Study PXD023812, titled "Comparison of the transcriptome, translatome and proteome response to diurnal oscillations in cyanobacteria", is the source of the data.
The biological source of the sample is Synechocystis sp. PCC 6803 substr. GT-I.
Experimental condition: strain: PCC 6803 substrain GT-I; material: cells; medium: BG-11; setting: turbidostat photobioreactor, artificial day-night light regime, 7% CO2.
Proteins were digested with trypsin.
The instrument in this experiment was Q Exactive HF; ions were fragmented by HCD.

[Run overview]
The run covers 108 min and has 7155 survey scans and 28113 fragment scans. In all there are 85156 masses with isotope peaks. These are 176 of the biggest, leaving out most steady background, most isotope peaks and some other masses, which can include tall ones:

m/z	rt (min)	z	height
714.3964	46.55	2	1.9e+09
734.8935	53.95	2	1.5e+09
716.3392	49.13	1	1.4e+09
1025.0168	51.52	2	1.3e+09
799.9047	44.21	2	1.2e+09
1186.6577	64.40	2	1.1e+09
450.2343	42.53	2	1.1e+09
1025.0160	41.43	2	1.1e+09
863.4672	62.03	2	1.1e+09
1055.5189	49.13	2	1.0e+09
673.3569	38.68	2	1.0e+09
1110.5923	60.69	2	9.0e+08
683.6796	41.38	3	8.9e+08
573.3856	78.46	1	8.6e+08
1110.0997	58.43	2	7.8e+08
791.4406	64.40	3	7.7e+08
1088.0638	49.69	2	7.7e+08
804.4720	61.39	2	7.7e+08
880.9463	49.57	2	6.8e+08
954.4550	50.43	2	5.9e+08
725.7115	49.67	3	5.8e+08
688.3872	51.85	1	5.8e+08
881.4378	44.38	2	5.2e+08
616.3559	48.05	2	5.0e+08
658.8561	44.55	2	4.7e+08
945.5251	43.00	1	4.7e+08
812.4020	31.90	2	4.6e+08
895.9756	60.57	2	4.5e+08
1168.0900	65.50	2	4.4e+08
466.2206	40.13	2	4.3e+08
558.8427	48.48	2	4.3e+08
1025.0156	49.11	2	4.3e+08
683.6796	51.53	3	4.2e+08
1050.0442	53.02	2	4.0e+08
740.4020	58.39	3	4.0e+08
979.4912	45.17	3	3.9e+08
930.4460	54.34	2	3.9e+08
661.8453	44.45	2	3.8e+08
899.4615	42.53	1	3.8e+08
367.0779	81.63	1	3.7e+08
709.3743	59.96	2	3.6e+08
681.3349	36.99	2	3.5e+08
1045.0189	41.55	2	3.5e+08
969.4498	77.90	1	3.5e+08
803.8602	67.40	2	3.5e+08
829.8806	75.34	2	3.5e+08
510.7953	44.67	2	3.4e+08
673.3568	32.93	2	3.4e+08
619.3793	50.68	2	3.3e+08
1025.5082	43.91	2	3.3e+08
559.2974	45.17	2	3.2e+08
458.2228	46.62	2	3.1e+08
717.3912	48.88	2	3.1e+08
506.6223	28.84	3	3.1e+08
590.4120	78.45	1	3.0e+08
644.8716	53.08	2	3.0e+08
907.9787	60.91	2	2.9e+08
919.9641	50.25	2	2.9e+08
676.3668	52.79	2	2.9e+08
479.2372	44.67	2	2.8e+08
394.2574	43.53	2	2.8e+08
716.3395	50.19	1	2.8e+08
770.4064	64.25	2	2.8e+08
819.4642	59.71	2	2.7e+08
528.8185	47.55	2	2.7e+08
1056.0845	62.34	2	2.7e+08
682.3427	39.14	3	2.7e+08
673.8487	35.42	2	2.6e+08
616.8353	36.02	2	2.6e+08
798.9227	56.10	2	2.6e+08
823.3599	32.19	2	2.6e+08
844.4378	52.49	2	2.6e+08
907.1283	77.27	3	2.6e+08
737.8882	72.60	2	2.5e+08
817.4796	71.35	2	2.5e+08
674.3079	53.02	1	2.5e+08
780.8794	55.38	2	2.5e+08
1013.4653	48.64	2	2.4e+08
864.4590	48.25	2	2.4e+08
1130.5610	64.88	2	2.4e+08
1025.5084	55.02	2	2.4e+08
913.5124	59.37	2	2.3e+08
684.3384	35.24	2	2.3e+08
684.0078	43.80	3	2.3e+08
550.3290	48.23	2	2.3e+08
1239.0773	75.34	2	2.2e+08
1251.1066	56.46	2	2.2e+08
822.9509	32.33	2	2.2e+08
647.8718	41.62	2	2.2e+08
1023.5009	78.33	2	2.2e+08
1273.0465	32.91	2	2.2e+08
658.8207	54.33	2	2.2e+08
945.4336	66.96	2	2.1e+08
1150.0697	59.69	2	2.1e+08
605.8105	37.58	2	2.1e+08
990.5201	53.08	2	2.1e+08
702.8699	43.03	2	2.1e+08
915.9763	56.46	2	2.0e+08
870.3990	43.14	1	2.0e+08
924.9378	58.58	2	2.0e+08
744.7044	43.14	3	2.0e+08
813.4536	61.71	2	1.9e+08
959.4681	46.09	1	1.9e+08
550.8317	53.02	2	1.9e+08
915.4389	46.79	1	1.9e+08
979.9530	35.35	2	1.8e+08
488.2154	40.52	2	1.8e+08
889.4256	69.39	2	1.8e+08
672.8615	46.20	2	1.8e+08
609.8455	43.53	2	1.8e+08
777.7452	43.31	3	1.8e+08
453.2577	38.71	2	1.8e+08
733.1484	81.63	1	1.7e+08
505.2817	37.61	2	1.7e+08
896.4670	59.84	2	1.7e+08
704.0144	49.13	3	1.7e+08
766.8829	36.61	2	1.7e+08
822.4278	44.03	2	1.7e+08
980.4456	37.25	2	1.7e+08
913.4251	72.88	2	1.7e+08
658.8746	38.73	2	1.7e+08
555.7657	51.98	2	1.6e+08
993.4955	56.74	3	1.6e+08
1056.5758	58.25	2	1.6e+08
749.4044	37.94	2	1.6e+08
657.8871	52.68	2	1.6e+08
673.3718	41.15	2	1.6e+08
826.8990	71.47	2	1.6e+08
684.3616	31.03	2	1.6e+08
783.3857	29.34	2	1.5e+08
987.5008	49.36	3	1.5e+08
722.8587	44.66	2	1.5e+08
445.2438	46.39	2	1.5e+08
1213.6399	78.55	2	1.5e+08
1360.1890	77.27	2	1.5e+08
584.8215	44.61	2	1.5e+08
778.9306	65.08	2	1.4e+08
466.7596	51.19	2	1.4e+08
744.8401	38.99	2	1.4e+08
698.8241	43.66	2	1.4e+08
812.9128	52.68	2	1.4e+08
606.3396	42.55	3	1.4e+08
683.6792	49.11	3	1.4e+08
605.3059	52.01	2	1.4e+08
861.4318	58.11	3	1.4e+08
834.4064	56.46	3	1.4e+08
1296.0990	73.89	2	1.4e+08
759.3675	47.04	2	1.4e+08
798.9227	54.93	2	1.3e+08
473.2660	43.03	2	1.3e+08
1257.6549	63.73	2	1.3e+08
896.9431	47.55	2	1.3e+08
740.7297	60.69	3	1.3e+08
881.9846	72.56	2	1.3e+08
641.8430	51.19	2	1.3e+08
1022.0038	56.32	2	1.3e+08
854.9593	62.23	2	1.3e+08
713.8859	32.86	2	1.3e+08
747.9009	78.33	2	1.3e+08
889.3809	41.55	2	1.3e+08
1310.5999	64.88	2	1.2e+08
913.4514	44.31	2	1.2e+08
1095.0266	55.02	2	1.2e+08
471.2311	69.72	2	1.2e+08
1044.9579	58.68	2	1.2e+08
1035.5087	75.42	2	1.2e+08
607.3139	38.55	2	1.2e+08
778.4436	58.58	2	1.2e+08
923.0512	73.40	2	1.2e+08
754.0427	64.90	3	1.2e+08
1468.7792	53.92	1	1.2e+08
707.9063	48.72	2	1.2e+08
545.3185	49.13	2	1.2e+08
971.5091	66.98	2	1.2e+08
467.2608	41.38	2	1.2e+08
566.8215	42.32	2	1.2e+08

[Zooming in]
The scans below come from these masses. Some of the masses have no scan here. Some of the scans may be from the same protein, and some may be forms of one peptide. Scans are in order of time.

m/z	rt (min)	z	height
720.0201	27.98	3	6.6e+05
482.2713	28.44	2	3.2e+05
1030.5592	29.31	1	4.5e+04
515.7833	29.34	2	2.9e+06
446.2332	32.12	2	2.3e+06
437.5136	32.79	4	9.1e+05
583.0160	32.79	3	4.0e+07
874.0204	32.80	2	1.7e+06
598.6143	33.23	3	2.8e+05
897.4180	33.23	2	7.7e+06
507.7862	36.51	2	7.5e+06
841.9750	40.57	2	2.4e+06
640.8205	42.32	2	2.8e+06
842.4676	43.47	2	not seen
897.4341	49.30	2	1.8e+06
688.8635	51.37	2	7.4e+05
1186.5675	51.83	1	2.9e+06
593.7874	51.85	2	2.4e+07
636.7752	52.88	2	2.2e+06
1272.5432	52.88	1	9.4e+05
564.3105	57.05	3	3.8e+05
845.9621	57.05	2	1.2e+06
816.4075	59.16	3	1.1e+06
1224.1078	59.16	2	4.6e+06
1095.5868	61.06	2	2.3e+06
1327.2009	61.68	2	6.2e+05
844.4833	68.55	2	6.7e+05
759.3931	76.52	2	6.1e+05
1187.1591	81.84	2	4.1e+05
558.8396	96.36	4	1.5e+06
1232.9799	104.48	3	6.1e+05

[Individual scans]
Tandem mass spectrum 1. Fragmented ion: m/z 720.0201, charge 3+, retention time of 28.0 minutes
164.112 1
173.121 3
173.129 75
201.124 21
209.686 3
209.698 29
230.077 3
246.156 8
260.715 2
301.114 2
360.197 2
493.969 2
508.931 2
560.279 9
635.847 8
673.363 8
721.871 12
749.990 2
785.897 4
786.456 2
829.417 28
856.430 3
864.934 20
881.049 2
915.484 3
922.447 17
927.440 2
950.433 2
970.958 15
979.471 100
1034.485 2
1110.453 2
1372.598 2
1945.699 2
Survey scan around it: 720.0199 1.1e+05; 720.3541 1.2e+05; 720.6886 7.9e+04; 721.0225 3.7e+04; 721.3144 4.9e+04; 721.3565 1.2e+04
Proposed peptide: TVNDASQGDRQAELINAEAR
ID confidence: 99%
From: CyanoP (psbP, P73952)
Peak labels: y18 2+ (979.471), a2 (173.129), y15 2+ (829.417), b2 (201.124), y16 2+ (864.934), y17 2+ (922.447), y18-NH3 2+ (970.958), y13 2+ (721.871), y5 (560.279), y6 (673.363), y11 2+ (635.847), y2 (246.156), y14 2+ (785.897), internal ND (230.077), y8 (915.484), y16-NH3 2+ (856.430), b13 (1372.598), y7 (786.456), internal NDA (301.114)

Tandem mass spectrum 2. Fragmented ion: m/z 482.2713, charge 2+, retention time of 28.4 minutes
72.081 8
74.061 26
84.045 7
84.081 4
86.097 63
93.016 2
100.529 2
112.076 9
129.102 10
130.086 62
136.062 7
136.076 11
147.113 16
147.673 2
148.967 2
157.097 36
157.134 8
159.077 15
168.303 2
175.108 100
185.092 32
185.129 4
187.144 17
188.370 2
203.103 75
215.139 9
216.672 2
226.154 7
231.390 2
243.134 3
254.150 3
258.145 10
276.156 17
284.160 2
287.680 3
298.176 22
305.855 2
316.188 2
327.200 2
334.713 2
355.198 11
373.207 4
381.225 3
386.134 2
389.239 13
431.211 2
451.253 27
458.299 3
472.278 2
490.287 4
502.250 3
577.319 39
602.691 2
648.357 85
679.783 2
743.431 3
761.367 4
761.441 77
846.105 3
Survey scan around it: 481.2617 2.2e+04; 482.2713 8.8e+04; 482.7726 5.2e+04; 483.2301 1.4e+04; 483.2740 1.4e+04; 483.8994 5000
Proposed peptide: TTLASTLEK
ID confidence: 99%
From: Thioredoxin (trxA, P52231)
Peak labels: a2 (175.108), y6 (648.357), y7 (761.441), b2 (203.103), imm L/I (86.097), y1-NH3 (130.086), y5 (577.319), b2-H2O (185.092), a1 (74.061), b3-H2O (298.176), y2 (276.156), internal TL-CO (187.144), y1 (147.113), internal AS (159.077), y3 (389.239), y2-H2O (258.145), y1-H2O (129.102), internal TL (215.139), internal LA-CO (157.134), imm E-H2O (84.045), internal TLAS (373.207), y4 (490.287), imm K-NH3 (84.081), internal LA (185.129), y7 2+ (381.225), y7-H2O (743.431), internal LE (243.134), b3 (316.188), y4-H2O (472.278), internal STLE (431.211)

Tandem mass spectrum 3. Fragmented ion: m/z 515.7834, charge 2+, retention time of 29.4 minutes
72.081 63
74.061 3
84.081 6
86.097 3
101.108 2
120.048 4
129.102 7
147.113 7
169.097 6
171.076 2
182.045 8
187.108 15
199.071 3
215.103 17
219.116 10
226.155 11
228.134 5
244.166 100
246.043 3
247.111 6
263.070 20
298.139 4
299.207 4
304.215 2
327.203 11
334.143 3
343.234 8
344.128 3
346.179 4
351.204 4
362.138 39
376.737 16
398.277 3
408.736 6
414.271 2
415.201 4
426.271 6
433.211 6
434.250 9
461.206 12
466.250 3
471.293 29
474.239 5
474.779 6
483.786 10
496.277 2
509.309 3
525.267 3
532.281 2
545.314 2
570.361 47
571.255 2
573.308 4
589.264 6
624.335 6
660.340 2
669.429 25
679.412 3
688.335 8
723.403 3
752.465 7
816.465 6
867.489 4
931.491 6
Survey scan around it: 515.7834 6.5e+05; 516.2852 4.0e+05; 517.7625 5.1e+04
Proposed peptide: VDM[+15.9949]VVGAVPK
ID confidence: 99%
From: Thioredoxin (trxA, P52231)
Peak labels: y2 (244.166), imm V (72.081), y6 (570.361), b3 (362.138), y5 (471.293), y7 (669.429), internal DM[+15.9949] (263.070), b2 (215.103), y8-CH4SO 2+ (376.737), a2 (187.108), b4 (461.206), internal VVGA (327.203), y2-H2O (226.155), precursor-CH4SO 2+ (483.786), internal M[+15.9949]V-CO (219.116), y9-CH4SO 2+ (434.250), b7 (688.335), y3 (343.234), y1 (147.113), y8-CH4SO (752.465), y1-H2O (129.102), y9 (931.491), y8 (816.465), imm K-NH3 (84.081), internal M[+15.9949]V (247.111), a4 (433.211), y8 2+ (408.736), b7-CH4SO (624.335), internal VGA (228.134), internal M[+15.9949]VV (346.179), y9-CH4SO (867.489), b3-CH4SO (298.139), b3-H2O (344.128), b8-CH4SO (723.403), a3 (334.143), y9 2+ (466.250), a7 (660.340), imm K (101.108), b5-CH4SO (496.277), y4 (414.271)

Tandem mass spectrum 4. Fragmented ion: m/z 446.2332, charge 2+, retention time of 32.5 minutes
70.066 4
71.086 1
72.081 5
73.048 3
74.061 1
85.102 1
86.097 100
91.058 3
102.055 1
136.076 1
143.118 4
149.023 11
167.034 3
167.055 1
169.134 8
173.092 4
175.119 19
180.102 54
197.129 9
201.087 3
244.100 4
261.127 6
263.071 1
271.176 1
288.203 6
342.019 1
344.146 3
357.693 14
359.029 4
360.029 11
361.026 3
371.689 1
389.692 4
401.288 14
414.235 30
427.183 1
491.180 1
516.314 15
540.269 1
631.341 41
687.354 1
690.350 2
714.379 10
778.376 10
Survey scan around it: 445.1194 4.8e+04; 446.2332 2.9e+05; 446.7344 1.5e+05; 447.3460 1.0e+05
Proposed peptide: LM[+15.9949]DDIIR
ID confidence: 99%
From: Sll0788 protein (sll0788, Q55943)
Peak labels: imm L/I (86.097), y5 (631.341), precursor-CH4SO 2+ (414.235), y1 (175.119), y4 (516.314), y3 (401.288), y6-CH4SO 2+ (357.693), y6-CH4SO (714.379), y6 (778.376), b2-CH4SO (197.129), b2 (261.127), y2 (288.203), y6 2+ (389.692), internal DDI (344.146), y2-NH3 (271.176), b5-CH4SO (540.269), b4 (491.180), internal M[+15.9949]D (263.071), b4-CH4SO (427.183)

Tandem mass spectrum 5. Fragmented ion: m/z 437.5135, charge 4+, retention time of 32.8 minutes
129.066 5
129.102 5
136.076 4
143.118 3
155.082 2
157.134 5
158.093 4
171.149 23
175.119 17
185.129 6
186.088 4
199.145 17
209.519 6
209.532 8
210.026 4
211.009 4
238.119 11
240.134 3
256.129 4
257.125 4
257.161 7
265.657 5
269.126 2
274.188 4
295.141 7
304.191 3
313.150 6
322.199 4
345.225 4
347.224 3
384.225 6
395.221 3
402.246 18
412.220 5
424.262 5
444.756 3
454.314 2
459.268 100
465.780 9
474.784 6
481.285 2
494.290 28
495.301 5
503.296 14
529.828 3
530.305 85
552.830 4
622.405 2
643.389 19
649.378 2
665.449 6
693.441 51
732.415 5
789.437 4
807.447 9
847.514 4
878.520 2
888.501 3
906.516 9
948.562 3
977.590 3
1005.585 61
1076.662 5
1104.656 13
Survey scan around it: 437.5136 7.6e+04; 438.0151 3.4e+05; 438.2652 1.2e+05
Proposed peptide: VVVRPAAPGTGVIAGGAVR
ID confidence: 99%
From: Small ribosomal subunit protein uS5 (rpsE, P73304)
Peak labels: y5 (459.268), y6 (530.305), b11 (1005.585), b7 (693.441), b11-H2O 2+ (494.290), a2 (171.149), y7 (643.389), y4 (402.246), b2 (199.145), y1 (175.119), b11 2+ (503.296), b12 (1104.656), internal PGT-H2O (238.119), b10-H2O 2+ (465.780), y2-NH3 (257.161), internal IA (185.129), internal PGTG (313.150), b10 2+ (474.784), a7 (665.449), internal PGTGV (412.220), y6 2+ (265.657), internal IA-CO (157.134), b9 2+ (424.262), a12 (1076.662), internal AG (129.066), b9 (847.514), internal AGG (186.088), b12 2+ (552.830), y2 (274.188), y3 (345.225), y1-NH3 (158.093), internal AGGA (257.125), y7 2+ (322.199), internal PGT (256.129), b10 (948.562), a11 (977.590), b7 2+ (347.224), internal PAA (240.134), b6 (622.405), internal PG (155.082), b4 (454.314)

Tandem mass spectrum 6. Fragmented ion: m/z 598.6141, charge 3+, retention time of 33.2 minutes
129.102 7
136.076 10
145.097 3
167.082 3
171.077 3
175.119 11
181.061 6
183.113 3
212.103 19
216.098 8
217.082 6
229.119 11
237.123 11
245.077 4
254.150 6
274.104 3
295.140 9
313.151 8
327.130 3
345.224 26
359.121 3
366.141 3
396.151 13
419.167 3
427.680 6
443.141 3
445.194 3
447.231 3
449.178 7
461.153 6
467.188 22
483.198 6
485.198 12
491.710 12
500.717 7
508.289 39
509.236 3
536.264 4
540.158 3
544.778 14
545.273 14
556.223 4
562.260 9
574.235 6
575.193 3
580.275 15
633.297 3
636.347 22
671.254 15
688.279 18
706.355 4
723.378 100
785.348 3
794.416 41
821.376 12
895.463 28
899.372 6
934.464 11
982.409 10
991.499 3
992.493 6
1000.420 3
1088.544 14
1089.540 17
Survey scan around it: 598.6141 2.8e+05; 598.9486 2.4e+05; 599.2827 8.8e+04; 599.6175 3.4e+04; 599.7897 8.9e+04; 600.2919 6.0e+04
Proposed peptide: LN[+0.9840]TDENPNTASQYGIR
ID confidence: 98%
From: Thioredoxin (trxA, P52231)
Peak labels: y6 (723.378), y7 (794.416), y4 (508.289), y8 (895.463), y3 (345.224), y5 (636.347), internal NP (212.103), b6 (688.279), y10-NH3 (1089.540), b6-NH3 (671.254), y10-H2O (1088.544), y10-H2O 2+ (544.778), y10-NH3 2+ (545.273), y1 (175.119), b2 (229.119), b9-H2O (982.409), imm Y (136.076), internal PNT-H2O (295.140), internal NT (216.098), internal PNT (313.151), b8 (899.372), internal N[+0.9840]T (217.082), b5 (574.235), internal N[+0.9840]TDE (461.153), internal DE (245.077), b5-H2O (556.223), y6-NH3 (706.355), internal DEN (359.121), b4 (445.194), b9 (1000.420), y9-H2O (991.499)

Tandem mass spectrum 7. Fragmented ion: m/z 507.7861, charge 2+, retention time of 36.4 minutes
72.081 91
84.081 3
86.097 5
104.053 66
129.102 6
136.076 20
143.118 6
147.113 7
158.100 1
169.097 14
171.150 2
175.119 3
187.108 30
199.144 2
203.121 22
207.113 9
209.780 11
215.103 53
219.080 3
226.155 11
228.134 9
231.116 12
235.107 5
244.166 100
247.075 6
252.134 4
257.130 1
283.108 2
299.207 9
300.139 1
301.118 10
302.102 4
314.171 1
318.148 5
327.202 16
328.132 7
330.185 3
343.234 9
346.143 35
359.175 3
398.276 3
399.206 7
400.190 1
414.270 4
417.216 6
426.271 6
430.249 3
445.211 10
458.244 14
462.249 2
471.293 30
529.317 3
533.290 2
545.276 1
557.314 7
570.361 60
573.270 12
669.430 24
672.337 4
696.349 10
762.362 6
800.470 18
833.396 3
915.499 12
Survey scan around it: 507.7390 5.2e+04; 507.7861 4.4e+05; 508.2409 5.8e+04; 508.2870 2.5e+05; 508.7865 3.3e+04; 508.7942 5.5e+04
Against scan 3, this peptide measures about 15.99 Da lighter. The peaks in common include scan 3's b2, y1, y2, y3, y4, y5, y6 and y7. Shifted by that mass: scan 3's b3 to 346.143, b4 to 445.211, b7 to 672.337, y8 to 800.470, y9 to 915.499.
Proposed peptide: VDMVVGAVPK
ID confidence: 99%
From: Thioredoxin (trxA, P52231)
Peak labels: y2 (244.166), imm V (72.081), imm M (104.053), y6 (570.361), b2 (215.103), b3 (346.143), a2 (187.108), y5 (471.293), y7 (669.430), internal MV-CO (203.121), y8 (800.470), internal VVGA (327.202), internal MV (231.116), y9 (915.499), y2-H2O (226.155), b4 (445.211), internal VGA (228.134), y3 (343.234), b3-H2O (328.132), y1 (147.113), y1-H2O (129.102), a4 (417.216), internal DM (247.075), a3 (318.148), b7 (672.337), y4 (414.270), imm K-NH3 (84.081), internal DM-CO (219.080), internal MVV (330.185), internal VV-CO (171.150), internal VV (199.144)

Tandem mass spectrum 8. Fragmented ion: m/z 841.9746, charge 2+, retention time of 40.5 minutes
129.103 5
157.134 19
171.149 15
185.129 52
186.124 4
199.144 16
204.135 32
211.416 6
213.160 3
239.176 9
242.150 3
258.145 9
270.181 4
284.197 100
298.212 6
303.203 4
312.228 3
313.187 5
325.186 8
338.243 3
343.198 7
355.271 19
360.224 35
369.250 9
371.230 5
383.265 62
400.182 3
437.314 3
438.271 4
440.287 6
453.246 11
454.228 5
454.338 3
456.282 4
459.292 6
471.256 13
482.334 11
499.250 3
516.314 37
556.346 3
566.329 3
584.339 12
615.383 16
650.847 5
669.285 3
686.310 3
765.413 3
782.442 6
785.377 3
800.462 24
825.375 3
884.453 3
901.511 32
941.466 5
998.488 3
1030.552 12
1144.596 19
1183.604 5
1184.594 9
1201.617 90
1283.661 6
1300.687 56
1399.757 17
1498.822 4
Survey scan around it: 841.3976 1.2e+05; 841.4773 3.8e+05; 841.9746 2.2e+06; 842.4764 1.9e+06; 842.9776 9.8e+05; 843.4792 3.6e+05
Proposed peptide: AIVVVGNETGQVGVGVGK
ID confidence: 99%
From: Small ribosomal subunit protein uS5 (rpsE, P73304)
Peak labels: b3 (284.197), y13 (1201.617), b4 (383.265), y14 (1300.687), b2 (185.129), y6 (516.314), y4 (360.224), y10 (901.511), y2 (204.135), y9 (800.462), a2 (157.134), y12 (1144.596), a4 (355.271), y15 (1399.757), y7 (615.383), internal VV (199.144), internal VV-CO (171.149), y11 (1030.552), b5 (482.334), y13-NH3 (1184.594), y4-NH3 (343.198), y5 (459.292), internal VVV (298.212), y14-NH3 (1283.661), b8 (782.442), y13-H2O (1183.604), y14 2+ (650.847), y1-H2O (129.103), internal VGVG (313.187), y16 (1498.822), y3 (303.203), y2-H2O (186.124), a5 (454.338), internal IVV (312.228), internal VGNE (400.182), internal IV (213.160), b8-NH3 (765.413)

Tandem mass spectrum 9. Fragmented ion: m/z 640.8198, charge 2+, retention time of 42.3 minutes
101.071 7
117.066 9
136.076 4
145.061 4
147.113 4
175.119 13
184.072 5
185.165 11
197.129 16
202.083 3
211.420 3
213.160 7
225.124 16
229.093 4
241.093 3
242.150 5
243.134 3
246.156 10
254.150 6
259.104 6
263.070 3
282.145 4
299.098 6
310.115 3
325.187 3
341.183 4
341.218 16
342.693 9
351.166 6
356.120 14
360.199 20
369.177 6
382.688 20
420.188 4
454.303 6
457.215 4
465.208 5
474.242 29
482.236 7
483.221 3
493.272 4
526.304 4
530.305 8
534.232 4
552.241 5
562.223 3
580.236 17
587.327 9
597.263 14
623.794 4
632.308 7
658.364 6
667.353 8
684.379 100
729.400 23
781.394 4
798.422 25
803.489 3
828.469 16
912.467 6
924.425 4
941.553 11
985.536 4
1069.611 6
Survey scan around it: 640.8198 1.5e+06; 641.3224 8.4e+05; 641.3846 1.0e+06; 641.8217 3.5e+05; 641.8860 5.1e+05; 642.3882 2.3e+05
Proposed peptide: [-17.0265]-QLGSNNPLNNAR
ID confidence: 99%
From: Small ribosomal subunit protein uS5 (rpsE, P73304)
Peak labels: y6 (684.379), y4 (474.242), y7 (798.422), y3 (360.199), b6-NH3 (580.236), a2 (197.129), b2 (225.124), b6 (597.263), y1 (175.119), y2 (246.156), internal GS-CO (117.066), y5 (587.327), y6 2+ (342.693), y6-NH3 (667.353), imm Q (101.071), precursor-NH3 2+ (632.308), y8 (912.467), b4 (369.177), b4-H2O (351.166), a3 (254.150), internal GSN (259.104), b5-H2O (465.208), internal SN-H2O (184.072), a4 (341.183), internal GS (145.061), internal NN (229.093), y4-NH3 (457.215), b3 (282.145), y7-NH3 (781.394), internal SN (202.083), internal GSN-H2O (241.093), internal NPL (325.187), b5 (483.221)
Another precursor seems to contribute: VIQLVAQGLANR/2 at m/z 641.39, with b2 (213.160), b3 (341.218), b4 (454.303), y5 (530.305), y6 (658.364), y7 (729.400), y8 (828.469), y9 (941.553), y10 (1069.611)

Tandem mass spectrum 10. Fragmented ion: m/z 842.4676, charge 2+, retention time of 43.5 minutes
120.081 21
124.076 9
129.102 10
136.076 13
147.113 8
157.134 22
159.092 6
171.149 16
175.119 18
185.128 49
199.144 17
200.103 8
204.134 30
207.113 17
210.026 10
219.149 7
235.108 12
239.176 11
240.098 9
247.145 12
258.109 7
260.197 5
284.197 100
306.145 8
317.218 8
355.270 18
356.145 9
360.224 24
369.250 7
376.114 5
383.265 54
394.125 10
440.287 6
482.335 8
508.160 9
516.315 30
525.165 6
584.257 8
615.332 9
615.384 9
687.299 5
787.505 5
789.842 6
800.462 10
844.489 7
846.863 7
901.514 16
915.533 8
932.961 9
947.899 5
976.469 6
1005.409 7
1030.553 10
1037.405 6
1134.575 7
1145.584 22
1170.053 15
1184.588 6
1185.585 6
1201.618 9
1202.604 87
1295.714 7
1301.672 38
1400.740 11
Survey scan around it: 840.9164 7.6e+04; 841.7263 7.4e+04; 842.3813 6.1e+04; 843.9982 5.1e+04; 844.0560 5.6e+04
Relative to scan 8, this peptide measures about 0.99 Da heavier. Recurring here: that scan's b5, y2, y4, y6, y7, y9, y10 and y11. Moved by the same mass: that scan's y12 to 1145.584, y13 to 1202.604, y14 to 1301.672, y15 to 1400.740.
Proposed peptide: AIVVVGN[+0.9840]ETGQVGVGVGK
ID confidence: 99%
From: Small ribosomal subunit protein uS5 (rpsE, P73304)
Peak labels: b3 (284.197), y13 (1202.604), b4 (383.265), b2 (185.128), y14 (1301.672), y2 (204.134), y6 (516.315), y4 (360.224), y12 (1145.584), a2 (157.134), a4 (355.270), internal VV (199.144), y10 (901.514), internal VV-CO (171.149), y15 (1400.740), y11 (1030.553), y1-H2O (129.102), y9 (800.462), y7 (615.384), y1 (147.113), b5 (482.335), y13-NH3 (1185.585), y13-H2O (1184.588)

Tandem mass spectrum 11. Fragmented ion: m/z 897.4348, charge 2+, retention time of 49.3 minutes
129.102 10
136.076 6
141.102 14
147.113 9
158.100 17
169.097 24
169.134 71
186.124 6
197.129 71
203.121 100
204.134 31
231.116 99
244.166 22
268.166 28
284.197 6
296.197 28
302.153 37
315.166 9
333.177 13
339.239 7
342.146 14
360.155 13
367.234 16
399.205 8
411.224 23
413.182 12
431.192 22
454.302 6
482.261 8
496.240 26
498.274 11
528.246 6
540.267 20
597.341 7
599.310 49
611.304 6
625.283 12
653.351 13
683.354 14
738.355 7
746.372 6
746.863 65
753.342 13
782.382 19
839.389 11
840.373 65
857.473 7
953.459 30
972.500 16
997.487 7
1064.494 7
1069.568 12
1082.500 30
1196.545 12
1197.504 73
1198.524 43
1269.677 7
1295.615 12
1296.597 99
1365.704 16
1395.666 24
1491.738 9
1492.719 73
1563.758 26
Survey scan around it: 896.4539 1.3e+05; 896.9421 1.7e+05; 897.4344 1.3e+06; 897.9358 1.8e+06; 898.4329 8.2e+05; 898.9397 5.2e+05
Proposed peptide: MVAPVVDEISQQ[+0.9840]YEGK
ID confidence: 90%
Could also be: MVAPVVDEISQ[+0.9840]QYEGK - 5%
From: Thioredoxin (trxA, P52231)
Peak labels, assuming the first: a2 (203.121), b2 (231.116), y11 (1296.597), y13 (1492.719), internal PV-CO (169.134), internal PV (197.129), y13 2+ (746.863), y7 (840.373), b3 (302.153), y2 (204.134), y8 (953.459), y9 (1082.500), internal VAP (268.166), internal PVV (296.197), y4 (496.240), y14 (1563.758), internal AP (169.097), y12 (1395.666), internal PVVD (411.224), internal PVVDE (540.267), y14 2+ (782.382), internal VAPV (367.234), internal AP-CO (141.102), internal PVVDEI (653.351), y3 (333.177), y6 (753.342), y5 (625.283), b5 (498.274), y1-H2O (129.102), y3-H2O (315.166), y1 (147.113), b4 (399.205), y13-NH3 2+ (738.355), y9-H2O (1064.494), b6 (597.341), y2-H2O (186.124), imm Y (136.076)

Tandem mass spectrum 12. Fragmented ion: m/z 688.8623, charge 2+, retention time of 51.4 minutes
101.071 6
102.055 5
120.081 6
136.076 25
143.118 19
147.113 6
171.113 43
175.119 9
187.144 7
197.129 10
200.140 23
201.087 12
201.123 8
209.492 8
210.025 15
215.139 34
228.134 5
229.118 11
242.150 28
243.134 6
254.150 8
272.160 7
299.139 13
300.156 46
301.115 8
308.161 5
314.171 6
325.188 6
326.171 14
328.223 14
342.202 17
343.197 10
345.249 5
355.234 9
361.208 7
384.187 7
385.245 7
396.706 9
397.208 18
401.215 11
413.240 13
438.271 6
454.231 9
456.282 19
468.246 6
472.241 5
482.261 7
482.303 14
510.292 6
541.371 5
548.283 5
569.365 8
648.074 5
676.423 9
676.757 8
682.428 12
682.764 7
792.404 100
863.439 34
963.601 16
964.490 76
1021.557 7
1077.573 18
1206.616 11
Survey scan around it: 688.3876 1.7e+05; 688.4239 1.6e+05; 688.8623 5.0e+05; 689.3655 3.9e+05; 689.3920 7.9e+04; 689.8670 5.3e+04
Proposed peptide: VAEITAPFFPER
ID confidence: 99%
From: Urease accessory protein UreE (ureE, P73462)
Peak labels: y6 (792.404), y8 (964.490), b3 (300.156), b2 (171.113), y7 (863.439), internal IT (215.139), a2 (143.118), y9 (1077.573), b4 (413.240), internal AE (201.087), y3 (401.215), y10 (1206.616), internal IT-H2O (197.129), y1 (175.119), y6 2+ (396.706), a3 (272.160), internal IT-CO (187.144), a4 (385.245), y3-NH3 (384.187), imm F (120.081), internal EI (243.134), internal AEI (314.171), y4 (548.283), imm E (102.055)

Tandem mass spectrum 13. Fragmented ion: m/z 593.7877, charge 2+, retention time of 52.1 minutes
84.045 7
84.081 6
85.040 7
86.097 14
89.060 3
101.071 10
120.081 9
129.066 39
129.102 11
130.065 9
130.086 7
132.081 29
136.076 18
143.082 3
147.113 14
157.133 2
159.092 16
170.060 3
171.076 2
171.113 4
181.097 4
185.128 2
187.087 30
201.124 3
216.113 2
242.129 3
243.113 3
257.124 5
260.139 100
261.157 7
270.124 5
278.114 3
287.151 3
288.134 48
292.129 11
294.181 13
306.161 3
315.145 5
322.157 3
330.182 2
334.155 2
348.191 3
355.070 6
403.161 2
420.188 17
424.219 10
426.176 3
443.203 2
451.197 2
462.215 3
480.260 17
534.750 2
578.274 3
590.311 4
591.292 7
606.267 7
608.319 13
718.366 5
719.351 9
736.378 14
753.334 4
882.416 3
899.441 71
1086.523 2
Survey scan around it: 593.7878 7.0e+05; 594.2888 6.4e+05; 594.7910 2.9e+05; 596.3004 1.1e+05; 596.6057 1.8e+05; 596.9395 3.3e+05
Proposed peptide: TWYQQWFK
ID confidence: 99%
From: Sll0788 protein (sll0788, Q55943)
Peak labels: a2 (260.139), y6 (899.441), b2 (288.134), imm Y (136.076), y3 (480.260), internal YQQ (420.188), imm W (159.092), y1 (147.113), y5 (736.378), y4 (608.319), y2 (294.181), internal YQ (292.129), y1-H2O (129.102), imm Q (101.071), y5-NH3 (719.351), imm F (120.081), imm Q-NH3 (84.045), y1-NH3 (130.086), y4-NH3 (591.292), internal WYQQ (606.267), imm K-NH3 (84.081), internal QQ (257.124), internal QW (315.145), b2-H2O (270.124), y4-H2O (590.311), y6-NH3 (882.416), internal QWF (462.215), internal WF-CO (306.161), internal QW-CO (287.151), y7-NH3 2+ (534.750), b3 (451.197), internal QQW (443.203), internal WF (334.155)

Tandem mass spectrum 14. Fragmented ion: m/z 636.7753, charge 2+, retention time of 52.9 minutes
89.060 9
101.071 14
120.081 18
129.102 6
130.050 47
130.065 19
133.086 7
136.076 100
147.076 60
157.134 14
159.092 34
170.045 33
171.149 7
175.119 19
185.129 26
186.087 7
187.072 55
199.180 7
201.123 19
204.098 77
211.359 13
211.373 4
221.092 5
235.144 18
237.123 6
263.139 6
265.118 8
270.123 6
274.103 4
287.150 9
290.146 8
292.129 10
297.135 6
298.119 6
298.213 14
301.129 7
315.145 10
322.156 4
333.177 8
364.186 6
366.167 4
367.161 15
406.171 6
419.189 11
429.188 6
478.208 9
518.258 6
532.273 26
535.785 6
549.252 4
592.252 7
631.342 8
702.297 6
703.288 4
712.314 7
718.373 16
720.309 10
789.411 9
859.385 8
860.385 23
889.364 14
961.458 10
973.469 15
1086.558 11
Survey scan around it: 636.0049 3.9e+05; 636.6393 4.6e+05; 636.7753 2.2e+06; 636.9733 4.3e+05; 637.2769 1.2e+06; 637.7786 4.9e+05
Proposed peptide: QWYQNWYGQ
ID confidence: 99%
From: Sll0788 protein (sll0788, Q55943)
Peak labels: imm Y (136.076), y2 (204.098), y1 (147.076), y2-NH3 (187.072), y1-NH3 (130.050), imm W (159.092), y3 (367.161), b6-NH3 (889.364), a1 (101.071), internal YQ (292.129), b2 (315.145), b5 (720.309), a2 (287.150), b3 (478.208), internal WYQN (592.252), internal NW (301.129), y2-H2O (186.087), b2-H2O (297.135), b5-H2O (702.297), internal YQN (406.171), internal QNW (429.188), b2-NH3 (298.119), internal YG (221.092), b5-NH3 (703.288)
Another precursor seems to contribute: IALLFYTDGEK/2 at m/z 635.34, with b2 (185.129), b3 (298.213), y3 (333.177), y5 (549.252), y6 (712.314), y7 (859.385)

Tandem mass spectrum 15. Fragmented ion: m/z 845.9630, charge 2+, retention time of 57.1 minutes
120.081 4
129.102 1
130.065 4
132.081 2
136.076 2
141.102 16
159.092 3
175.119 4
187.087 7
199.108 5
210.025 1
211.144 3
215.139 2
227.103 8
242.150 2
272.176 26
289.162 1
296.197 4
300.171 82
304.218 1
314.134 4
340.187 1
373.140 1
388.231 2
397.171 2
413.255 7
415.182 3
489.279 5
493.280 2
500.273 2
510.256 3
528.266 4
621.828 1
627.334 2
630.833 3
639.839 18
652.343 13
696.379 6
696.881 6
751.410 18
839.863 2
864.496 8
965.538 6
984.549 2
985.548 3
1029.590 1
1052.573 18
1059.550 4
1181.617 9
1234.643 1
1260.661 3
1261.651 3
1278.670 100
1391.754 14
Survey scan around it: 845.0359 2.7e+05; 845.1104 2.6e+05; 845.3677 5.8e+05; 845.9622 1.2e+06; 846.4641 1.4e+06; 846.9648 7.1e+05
Proposed peptide: LWLPESTIVYTVNR
ID confidence: 99%
From: Carboxyl-terminal-processing protease (ctpA, Q55669)
Peak labels: y11 (1278.670), b2 (300.171), a2 (272.176), y11 2+ (639.839), y6 (751.410), y9 (1052.573), y12 (1391.754), y5 (652.343), y10 (1181.617), internal PE (227.103), y7 (864.496), b3 (413.255), y8 (965.538), y12 2+ isotope (696.881), y12 2+ (696.379), y4 (489.279), internal PE-CO (199.108), internal PES (314.134), y1 (175.119), internal PESTI (528.266), imm W (159.092), y11-NH3 (1261.651), y11-H2O 2+ (630.833), internal LP (211.144), y11-H2O (1260.661), internal PEST (415.182), internal PESTIV (627.334), imm Y (136.076), internal TI (215.139), y3 (388.231), y2 (289.162), internal LPE (340.187)

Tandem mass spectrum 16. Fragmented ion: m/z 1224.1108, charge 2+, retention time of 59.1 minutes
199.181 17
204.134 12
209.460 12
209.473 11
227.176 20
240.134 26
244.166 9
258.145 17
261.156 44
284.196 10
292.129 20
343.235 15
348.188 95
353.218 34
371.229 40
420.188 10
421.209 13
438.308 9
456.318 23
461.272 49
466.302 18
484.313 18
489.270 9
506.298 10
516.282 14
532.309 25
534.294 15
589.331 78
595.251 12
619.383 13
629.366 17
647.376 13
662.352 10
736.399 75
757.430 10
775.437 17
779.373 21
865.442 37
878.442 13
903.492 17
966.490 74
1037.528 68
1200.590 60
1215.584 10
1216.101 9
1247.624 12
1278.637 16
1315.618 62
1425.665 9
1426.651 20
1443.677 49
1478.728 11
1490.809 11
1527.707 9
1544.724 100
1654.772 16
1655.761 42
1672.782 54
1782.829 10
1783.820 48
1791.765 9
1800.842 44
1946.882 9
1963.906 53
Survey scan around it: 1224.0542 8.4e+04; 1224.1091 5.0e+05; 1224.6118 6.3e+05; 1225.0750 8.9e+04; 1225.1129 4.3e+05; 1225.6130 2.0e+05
Proposed peptide: LLGSLYQQTQDYATEFGALSGGK
ID confidence: 99%
From: Slr7012 protein (slr7012, Q6ZEI6)
Peak labels: y15 (1544.724), y4 (348.188), y7 (589.331), y8 (736.399), y10 (966.490), y11 (1037.528), y13 (1315.618), y12 (1200.590), y16 (1672.782), y18 (1963.906), y5 (461.272), y14 (1443.677), y17-NH3 (1783.820), y17 (1800.842), y3 (261.156), y16-NH3 (1655.761), b4 (371.229), y9 (865.442), b4-H2O (353.218), internal LGS-H2O (240.134), y6 (532.309), a5 (456.318), b2 (227.176), y14-NH3 (1426.651), internal YQ (292.129), b5-H2O (466.302), b5 (484.313), b7 (775.437), internal LGS (258.145), b6-H2O (629.366), b8 (903.492), a2 (199.181), y16-H2O (1654.772), a4 (343.235), b6 (647.376), internal GSLY (421.209), a6 (619.383), y2 (204.134), b11 (1247.624), b3 (284.196), y17-H2O (1782.829), b7-H2O (757.430), internal YQQ (420.188), y14-H2O (1425.665), y18-NH3 (1946.882), y15-NH3 (1527.707)

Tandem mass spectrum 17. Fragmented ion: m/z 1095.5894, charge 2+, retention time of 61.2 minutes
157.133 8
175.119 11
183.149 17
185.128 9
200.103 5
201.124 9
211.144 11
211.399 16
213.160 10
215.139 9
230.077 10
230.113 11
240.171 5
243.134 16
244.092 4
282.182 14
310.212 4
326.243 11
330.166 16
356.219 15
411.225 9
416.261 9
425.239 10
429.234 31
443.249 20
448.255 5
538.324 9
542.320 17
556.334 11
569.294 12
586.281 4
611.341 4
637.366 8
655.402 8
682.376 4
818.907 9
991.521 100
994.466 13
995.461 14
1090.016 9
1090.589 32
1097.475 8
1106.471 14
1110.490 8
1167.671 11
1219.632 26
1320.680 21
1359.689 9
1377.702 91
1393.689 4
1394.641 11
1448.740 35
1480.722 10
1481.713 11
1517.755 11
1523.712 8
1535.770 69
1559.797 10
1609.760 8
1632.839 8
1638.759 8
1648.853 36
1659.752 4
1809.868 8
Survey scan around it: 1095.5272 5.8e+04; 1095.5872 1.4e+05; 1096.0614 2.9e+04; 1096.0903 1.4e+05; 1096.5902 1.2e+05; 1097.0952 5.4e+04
Proposed peptide: VSLEILSAGTEVPQEFTLTR
ID confidence: 99%
From: Carboxyl-terminal-processing protease (ctpA, Q55669)
Peak labels: y8 (991.521), y12 (1377.702), y14 (1535.770), y15 (1648.853), y13 (1448.740), y9 (1090.589), b4 (429.234), y10 (1219.632), y11 (1320.680), internal SLEI (443.249), b5 (542.320), internal LE (243.134), internal SLE (330.166), internal LEI (356.219), b3-H2O (282.182), y1 (175.119), y14-H2O (1517.755), internal AGT (230.113), internal TL (215.139), b4-H2O (411.225), y12-H2O (1359.689), internal SL (201.124), y5 (637.366), b6 (655.402)

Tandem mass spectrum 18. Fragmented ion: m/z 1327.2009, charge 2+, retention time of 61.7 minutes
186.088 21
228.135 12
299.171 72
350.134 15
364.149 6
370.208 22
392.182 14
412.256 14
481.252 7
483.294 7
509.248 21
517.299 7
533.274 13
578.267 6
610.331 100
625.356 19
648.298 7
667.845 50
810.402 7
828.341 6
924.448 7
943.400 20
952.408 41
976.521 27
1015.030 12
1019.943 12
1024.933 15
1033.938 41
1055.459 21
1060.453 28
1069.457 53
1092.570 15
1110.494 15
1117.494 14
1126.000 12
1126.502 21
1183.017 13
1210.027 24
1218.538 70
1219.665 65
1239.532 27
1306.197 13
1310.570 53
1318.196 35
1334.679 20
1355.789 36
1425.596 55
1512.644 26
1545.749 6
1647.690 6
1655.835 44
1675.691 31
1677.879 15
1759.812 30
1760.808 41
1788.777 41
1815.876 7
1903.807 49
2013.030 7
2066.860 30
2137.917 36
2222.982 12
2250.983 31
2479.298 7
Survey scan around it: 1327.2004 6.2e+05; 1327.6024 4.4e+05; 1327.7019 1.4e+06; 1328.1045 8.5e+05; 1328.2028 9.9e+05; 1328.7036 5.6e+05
Proposed peptide: [-17.0265]-QLISLSPVAAQLDDSRPGQSVGYIR
ID confidence: 60%
Could also be: something else - 40%
From: Carboxyl-terminal-processing protease (ctpA, Q55669), if the peptide is right
Peak labels: y11 (1219.665), y12 2+ (667.845), precursor-H2O 2+ (1318.196), y9 (976.521), y12 (1334.679), b6 (625.356), b16 (1677.879), y19 2+ (1015.030), b24 (2479.298), y14-NH3 (1545.749)

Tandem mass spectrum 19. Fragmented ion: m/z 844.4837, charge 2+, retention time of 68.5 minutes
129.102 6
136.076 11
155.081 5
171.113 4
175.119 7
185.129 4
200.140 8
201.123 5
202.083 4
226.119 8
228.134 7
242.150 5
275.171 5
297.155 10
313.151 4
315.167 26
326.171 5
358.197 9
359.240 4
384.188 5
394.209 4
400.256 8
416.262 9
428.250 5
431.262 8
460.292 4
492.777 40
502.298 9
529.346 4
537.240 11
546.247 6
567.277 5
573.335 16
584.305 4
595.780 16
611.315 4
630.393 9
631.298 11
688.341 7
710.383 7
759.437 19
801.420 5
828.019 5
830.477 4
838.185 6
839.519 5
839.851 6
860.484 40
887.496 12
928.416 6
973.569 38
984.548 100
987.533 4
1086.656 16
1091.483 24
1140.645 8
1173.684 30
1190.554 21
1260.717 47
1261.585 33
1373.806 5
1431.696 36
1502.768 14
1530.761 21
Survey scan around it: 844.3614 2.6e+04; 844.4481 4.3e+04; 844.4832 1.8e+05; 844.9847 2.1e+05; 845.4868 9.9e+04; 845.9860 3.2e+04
Proposed peptide: ISNLSSLLTETLGAIR
ID confidence: 99%
From: ABC transporter (sll1276, P73533)
Peak labels: y12 (1260.717), y8 (860.484), y9 (973.569), y11 (1173.684), b3 (315.167), y7 (759.437), y10 (1086.656), b3-H2O (297.155), y4 (416.262), y6 (630.393), a4 (400.256), y1 (175.119), internal LGA (242.150), y13 (1373.806), b4 (428.250), b2 (201.123), b6-H2O (584.305), y3 (359.240), y5 (529.346)

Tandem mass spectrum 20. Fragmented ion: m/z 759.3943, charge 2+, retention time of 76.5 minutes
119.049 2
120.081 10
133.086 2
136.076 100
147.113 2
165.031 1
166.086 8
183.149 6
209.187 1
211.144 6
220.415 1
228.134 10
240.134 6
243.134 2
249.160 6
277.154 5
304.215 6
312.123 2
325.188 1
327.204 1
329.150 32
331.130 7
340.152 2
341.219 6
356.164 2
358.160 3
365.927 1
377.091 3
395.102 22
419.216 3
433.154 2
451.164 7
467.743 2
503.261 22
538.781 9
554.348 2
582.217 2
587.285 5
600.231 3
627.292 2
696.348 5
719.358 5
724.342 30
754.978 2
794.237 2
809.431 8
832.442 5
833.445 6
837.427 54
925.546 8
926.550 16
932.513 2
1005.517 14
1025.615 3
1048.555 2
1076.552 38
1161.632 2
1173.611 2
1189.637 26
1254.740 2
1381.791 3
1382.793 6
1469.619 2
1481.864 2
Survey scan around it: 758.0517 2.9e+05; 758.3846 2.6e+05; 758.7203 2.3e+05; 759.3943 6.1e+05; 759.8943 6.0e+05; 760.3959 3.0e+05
Proposed peptide: [+26.0157]-IANFDHLPAALYF
ID confidence: 85%
Could also be: something else - 15%
From: Sll1530 protein (sll1530, P74357)
Peak labels: imm Y (136.076), b7 (837.427), b10 (1076.552), y2 (329.150), b6 (724.342), b11 (1189.637), b9 2+ (503.261), b9 (1005.517), imm F (120.081), b10 2+ (538.781), y1 (166.086), a7 (809.431), b2 (211.144), a2 (183.149), internal LY-CO (249.160), internal PAA (240.134), internal LY (277.154), a6 (696.348), b5 (587.285), b7 2+ (419.216), b8 2+ (467.743), a10 (1048.555), b3 (325.188)

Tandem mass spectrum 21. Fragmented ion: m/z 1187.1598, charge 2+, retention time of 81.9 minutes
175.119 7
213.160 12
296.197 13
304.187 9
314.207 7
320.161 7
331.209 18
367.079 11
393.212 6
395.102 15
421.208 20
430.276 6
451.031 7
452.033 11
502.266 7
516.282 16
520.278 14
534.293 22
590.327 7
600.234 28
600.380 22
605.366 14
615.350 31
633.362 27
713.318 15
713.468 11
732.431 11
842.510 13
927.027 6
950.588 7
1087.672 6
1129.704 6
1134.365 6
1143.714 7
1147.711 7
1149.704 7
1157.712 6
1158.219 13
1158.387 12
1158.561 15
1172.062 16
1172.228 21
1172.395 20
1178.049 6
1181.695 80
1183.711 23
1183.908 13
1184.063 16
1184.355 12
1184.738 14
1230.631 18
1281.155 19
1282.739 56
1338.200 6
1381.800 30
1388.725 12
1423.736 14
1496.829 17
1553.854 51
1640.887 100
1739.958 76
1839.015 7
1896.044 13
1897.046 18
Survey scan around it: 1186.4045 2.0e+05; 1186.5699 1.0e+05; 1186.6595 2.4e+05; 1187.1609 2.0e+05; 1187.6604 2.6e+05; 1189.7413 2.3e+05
Proposed peptide: no peptide assigned
Several fragments fit a peptide of similar m/z: LVTYGVVSGDVTPIEEIGLVGVR/2 at m/z 1186.66, with y1 (175.119), b2 (213.160), b3 (314.207), y3 (331.209), y4 (430.276), b5 (534.293), y6 (600.380), b6 (633.362), y7 (713.468), b7 (732.431), y8 (842.510), y11 (1181.695), y12 (1282.739), y13 (1381.800), y14 (1496.829), y15 (1553.854), y16 (1640.887), y17 (1739.958), y18 (1839.015), y19 (1896.044)

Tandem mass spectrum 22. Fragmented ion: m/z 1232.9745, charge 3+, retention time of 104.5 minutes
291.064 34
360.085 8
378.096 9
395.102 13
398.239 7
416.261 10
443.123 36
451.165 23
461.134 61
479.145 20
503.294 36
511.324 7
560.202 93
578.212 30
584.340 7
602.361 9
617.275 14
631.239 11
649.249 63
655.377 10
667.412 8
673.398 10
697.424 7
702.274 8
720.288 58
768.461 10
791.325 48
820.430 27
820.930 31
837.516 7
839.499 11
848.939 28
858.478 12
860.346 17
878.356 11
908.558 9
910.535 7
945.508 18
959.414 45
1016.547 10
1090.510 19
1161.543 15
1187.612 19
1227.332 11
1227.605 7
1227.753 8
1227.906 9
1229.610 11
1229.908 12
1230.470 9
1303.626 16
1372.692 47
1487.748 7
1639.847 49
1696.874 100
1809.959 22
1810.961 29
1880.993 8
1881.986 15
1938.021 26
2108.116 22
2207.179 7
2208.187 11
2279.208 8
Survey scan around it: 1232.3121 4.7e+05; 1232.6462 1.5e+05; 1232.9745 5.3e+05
Proposed peptide: unknown

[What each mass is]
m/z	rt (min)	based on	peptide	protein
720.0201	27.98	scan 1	TVNDASQGDRQAELINAEAR	psbP
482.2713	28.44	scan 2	TTLASTLEK	trxA
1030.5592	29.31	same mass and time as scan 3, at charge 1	VDM[+15.9949]VVGAVPK	trxA
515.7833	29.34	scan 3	VDM[+15.9949]VVGAVPK	trxA
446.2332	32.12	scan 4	LM[+15.9949]DDIIR	Sll0788 protein (Q55943)
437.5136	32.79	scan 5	VVVRPAAPGTGVIAGGAVR	rpsE
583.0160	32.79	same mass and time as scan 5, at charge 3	VVVRPAAPGTGVIAGGAVR	rpsE
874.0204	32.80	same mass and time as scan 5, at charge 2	VVVRPAAPGTGVIAGGAVR	rpsE
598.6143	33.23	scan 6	LN[+0.9840]TDENPNTASQYGIR	trxA
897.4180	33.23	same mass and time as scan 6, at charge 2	LN[+0.9840]TDENPNTASQYGIR	trxA
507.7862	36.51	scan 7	VDMVVGAVPK	trxA
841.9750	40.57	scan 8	AIVVVGNETGQVGVGVGK	rpsE
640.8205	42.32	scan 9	[-17.0265]-QLGSNNPLNNAR	rpsE
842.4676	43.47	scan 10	AIVVVGN[+0.9840]ETGQVGVGVGK	rpsE
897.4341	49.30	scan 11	MVAPVVDEISQQ[+0.9840]YEGK (site uncertain)	trxA
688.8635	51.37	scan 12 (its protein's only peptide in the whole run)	VAEITAPFFPER	ureE (rests on one peptide)
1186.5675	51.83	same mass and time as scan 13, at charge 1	TWYQQWFK	Sll0788 protein (Q55943)
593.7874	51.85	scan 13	TWYQQWFK	Sll0788 protein (Q55943)
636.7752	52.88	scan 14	QWYQNWYGQ	Sll0788 protein (Q55943)
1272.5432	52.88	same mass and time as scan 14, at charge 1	QWYQNWYGQ	Sll0788 protein (Q55943)
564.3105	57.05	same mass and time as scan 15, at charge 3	LWLPESTIVYTVNR	ctpA
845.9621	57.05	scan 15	LWLPESTIVYTVNR	ctpA
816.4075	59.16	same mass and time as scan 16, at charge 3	LLGSLYQQTQDYATEFGALSGGK	Slr7012 protein (Q6ZEI6)
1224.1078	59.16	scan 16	LLGSLYQQTQDYATEFGALSGGK	Slr7012 protein (Q6ZEI6)
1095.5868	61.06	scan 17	VSLEILSAGTEVPQEFTLTR	ctpA
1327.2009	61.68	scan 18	[-17.0265]-QLISLSPVAAQLDDSRPGQSVGYIR (uncertain)	ctpA, if the peptide is right
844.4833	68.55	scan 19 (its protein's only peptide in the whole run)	ISNLSSLLTETLGAIR	ABC transporter (P73533) (rests on one peptide)
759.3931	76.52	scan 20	[+26.0157]-IANFDHLPAALYF	Sll1530 protein (P74357)
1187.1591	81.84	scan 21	unknown	-
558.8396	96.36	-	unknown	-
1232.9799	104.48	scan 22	unknown	-

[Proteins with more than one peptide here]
- Scans 2, 3, 6, 7 and 11: 4 peptides of Thioredoxin (trxA, P52231). These scans cover residues 37-52, 58-73 and 87-105 of its 107 residues.
- Scans 4, 13 and 14: 3 peptides of Sll0788 protein (sll0788, Q55943). These scans cover residues 96-103, 171-177 and 188-196 of its 196 residues.
- Scans 5, 8, 9 and 10: 3 peptides of Small ribosomal subunit protein uS5 (rpsE, P73304). These scans cover residues 41-58, 101-119 and 134-145 of its 173 residues.
- Scans 15 and 17: 2 peptides of Carboxyl-terminal-processing protease (ctpA, Q55669). These scans cover residues 179-198 and 271-284 of its 427 residues. Scan 18 may belong here too.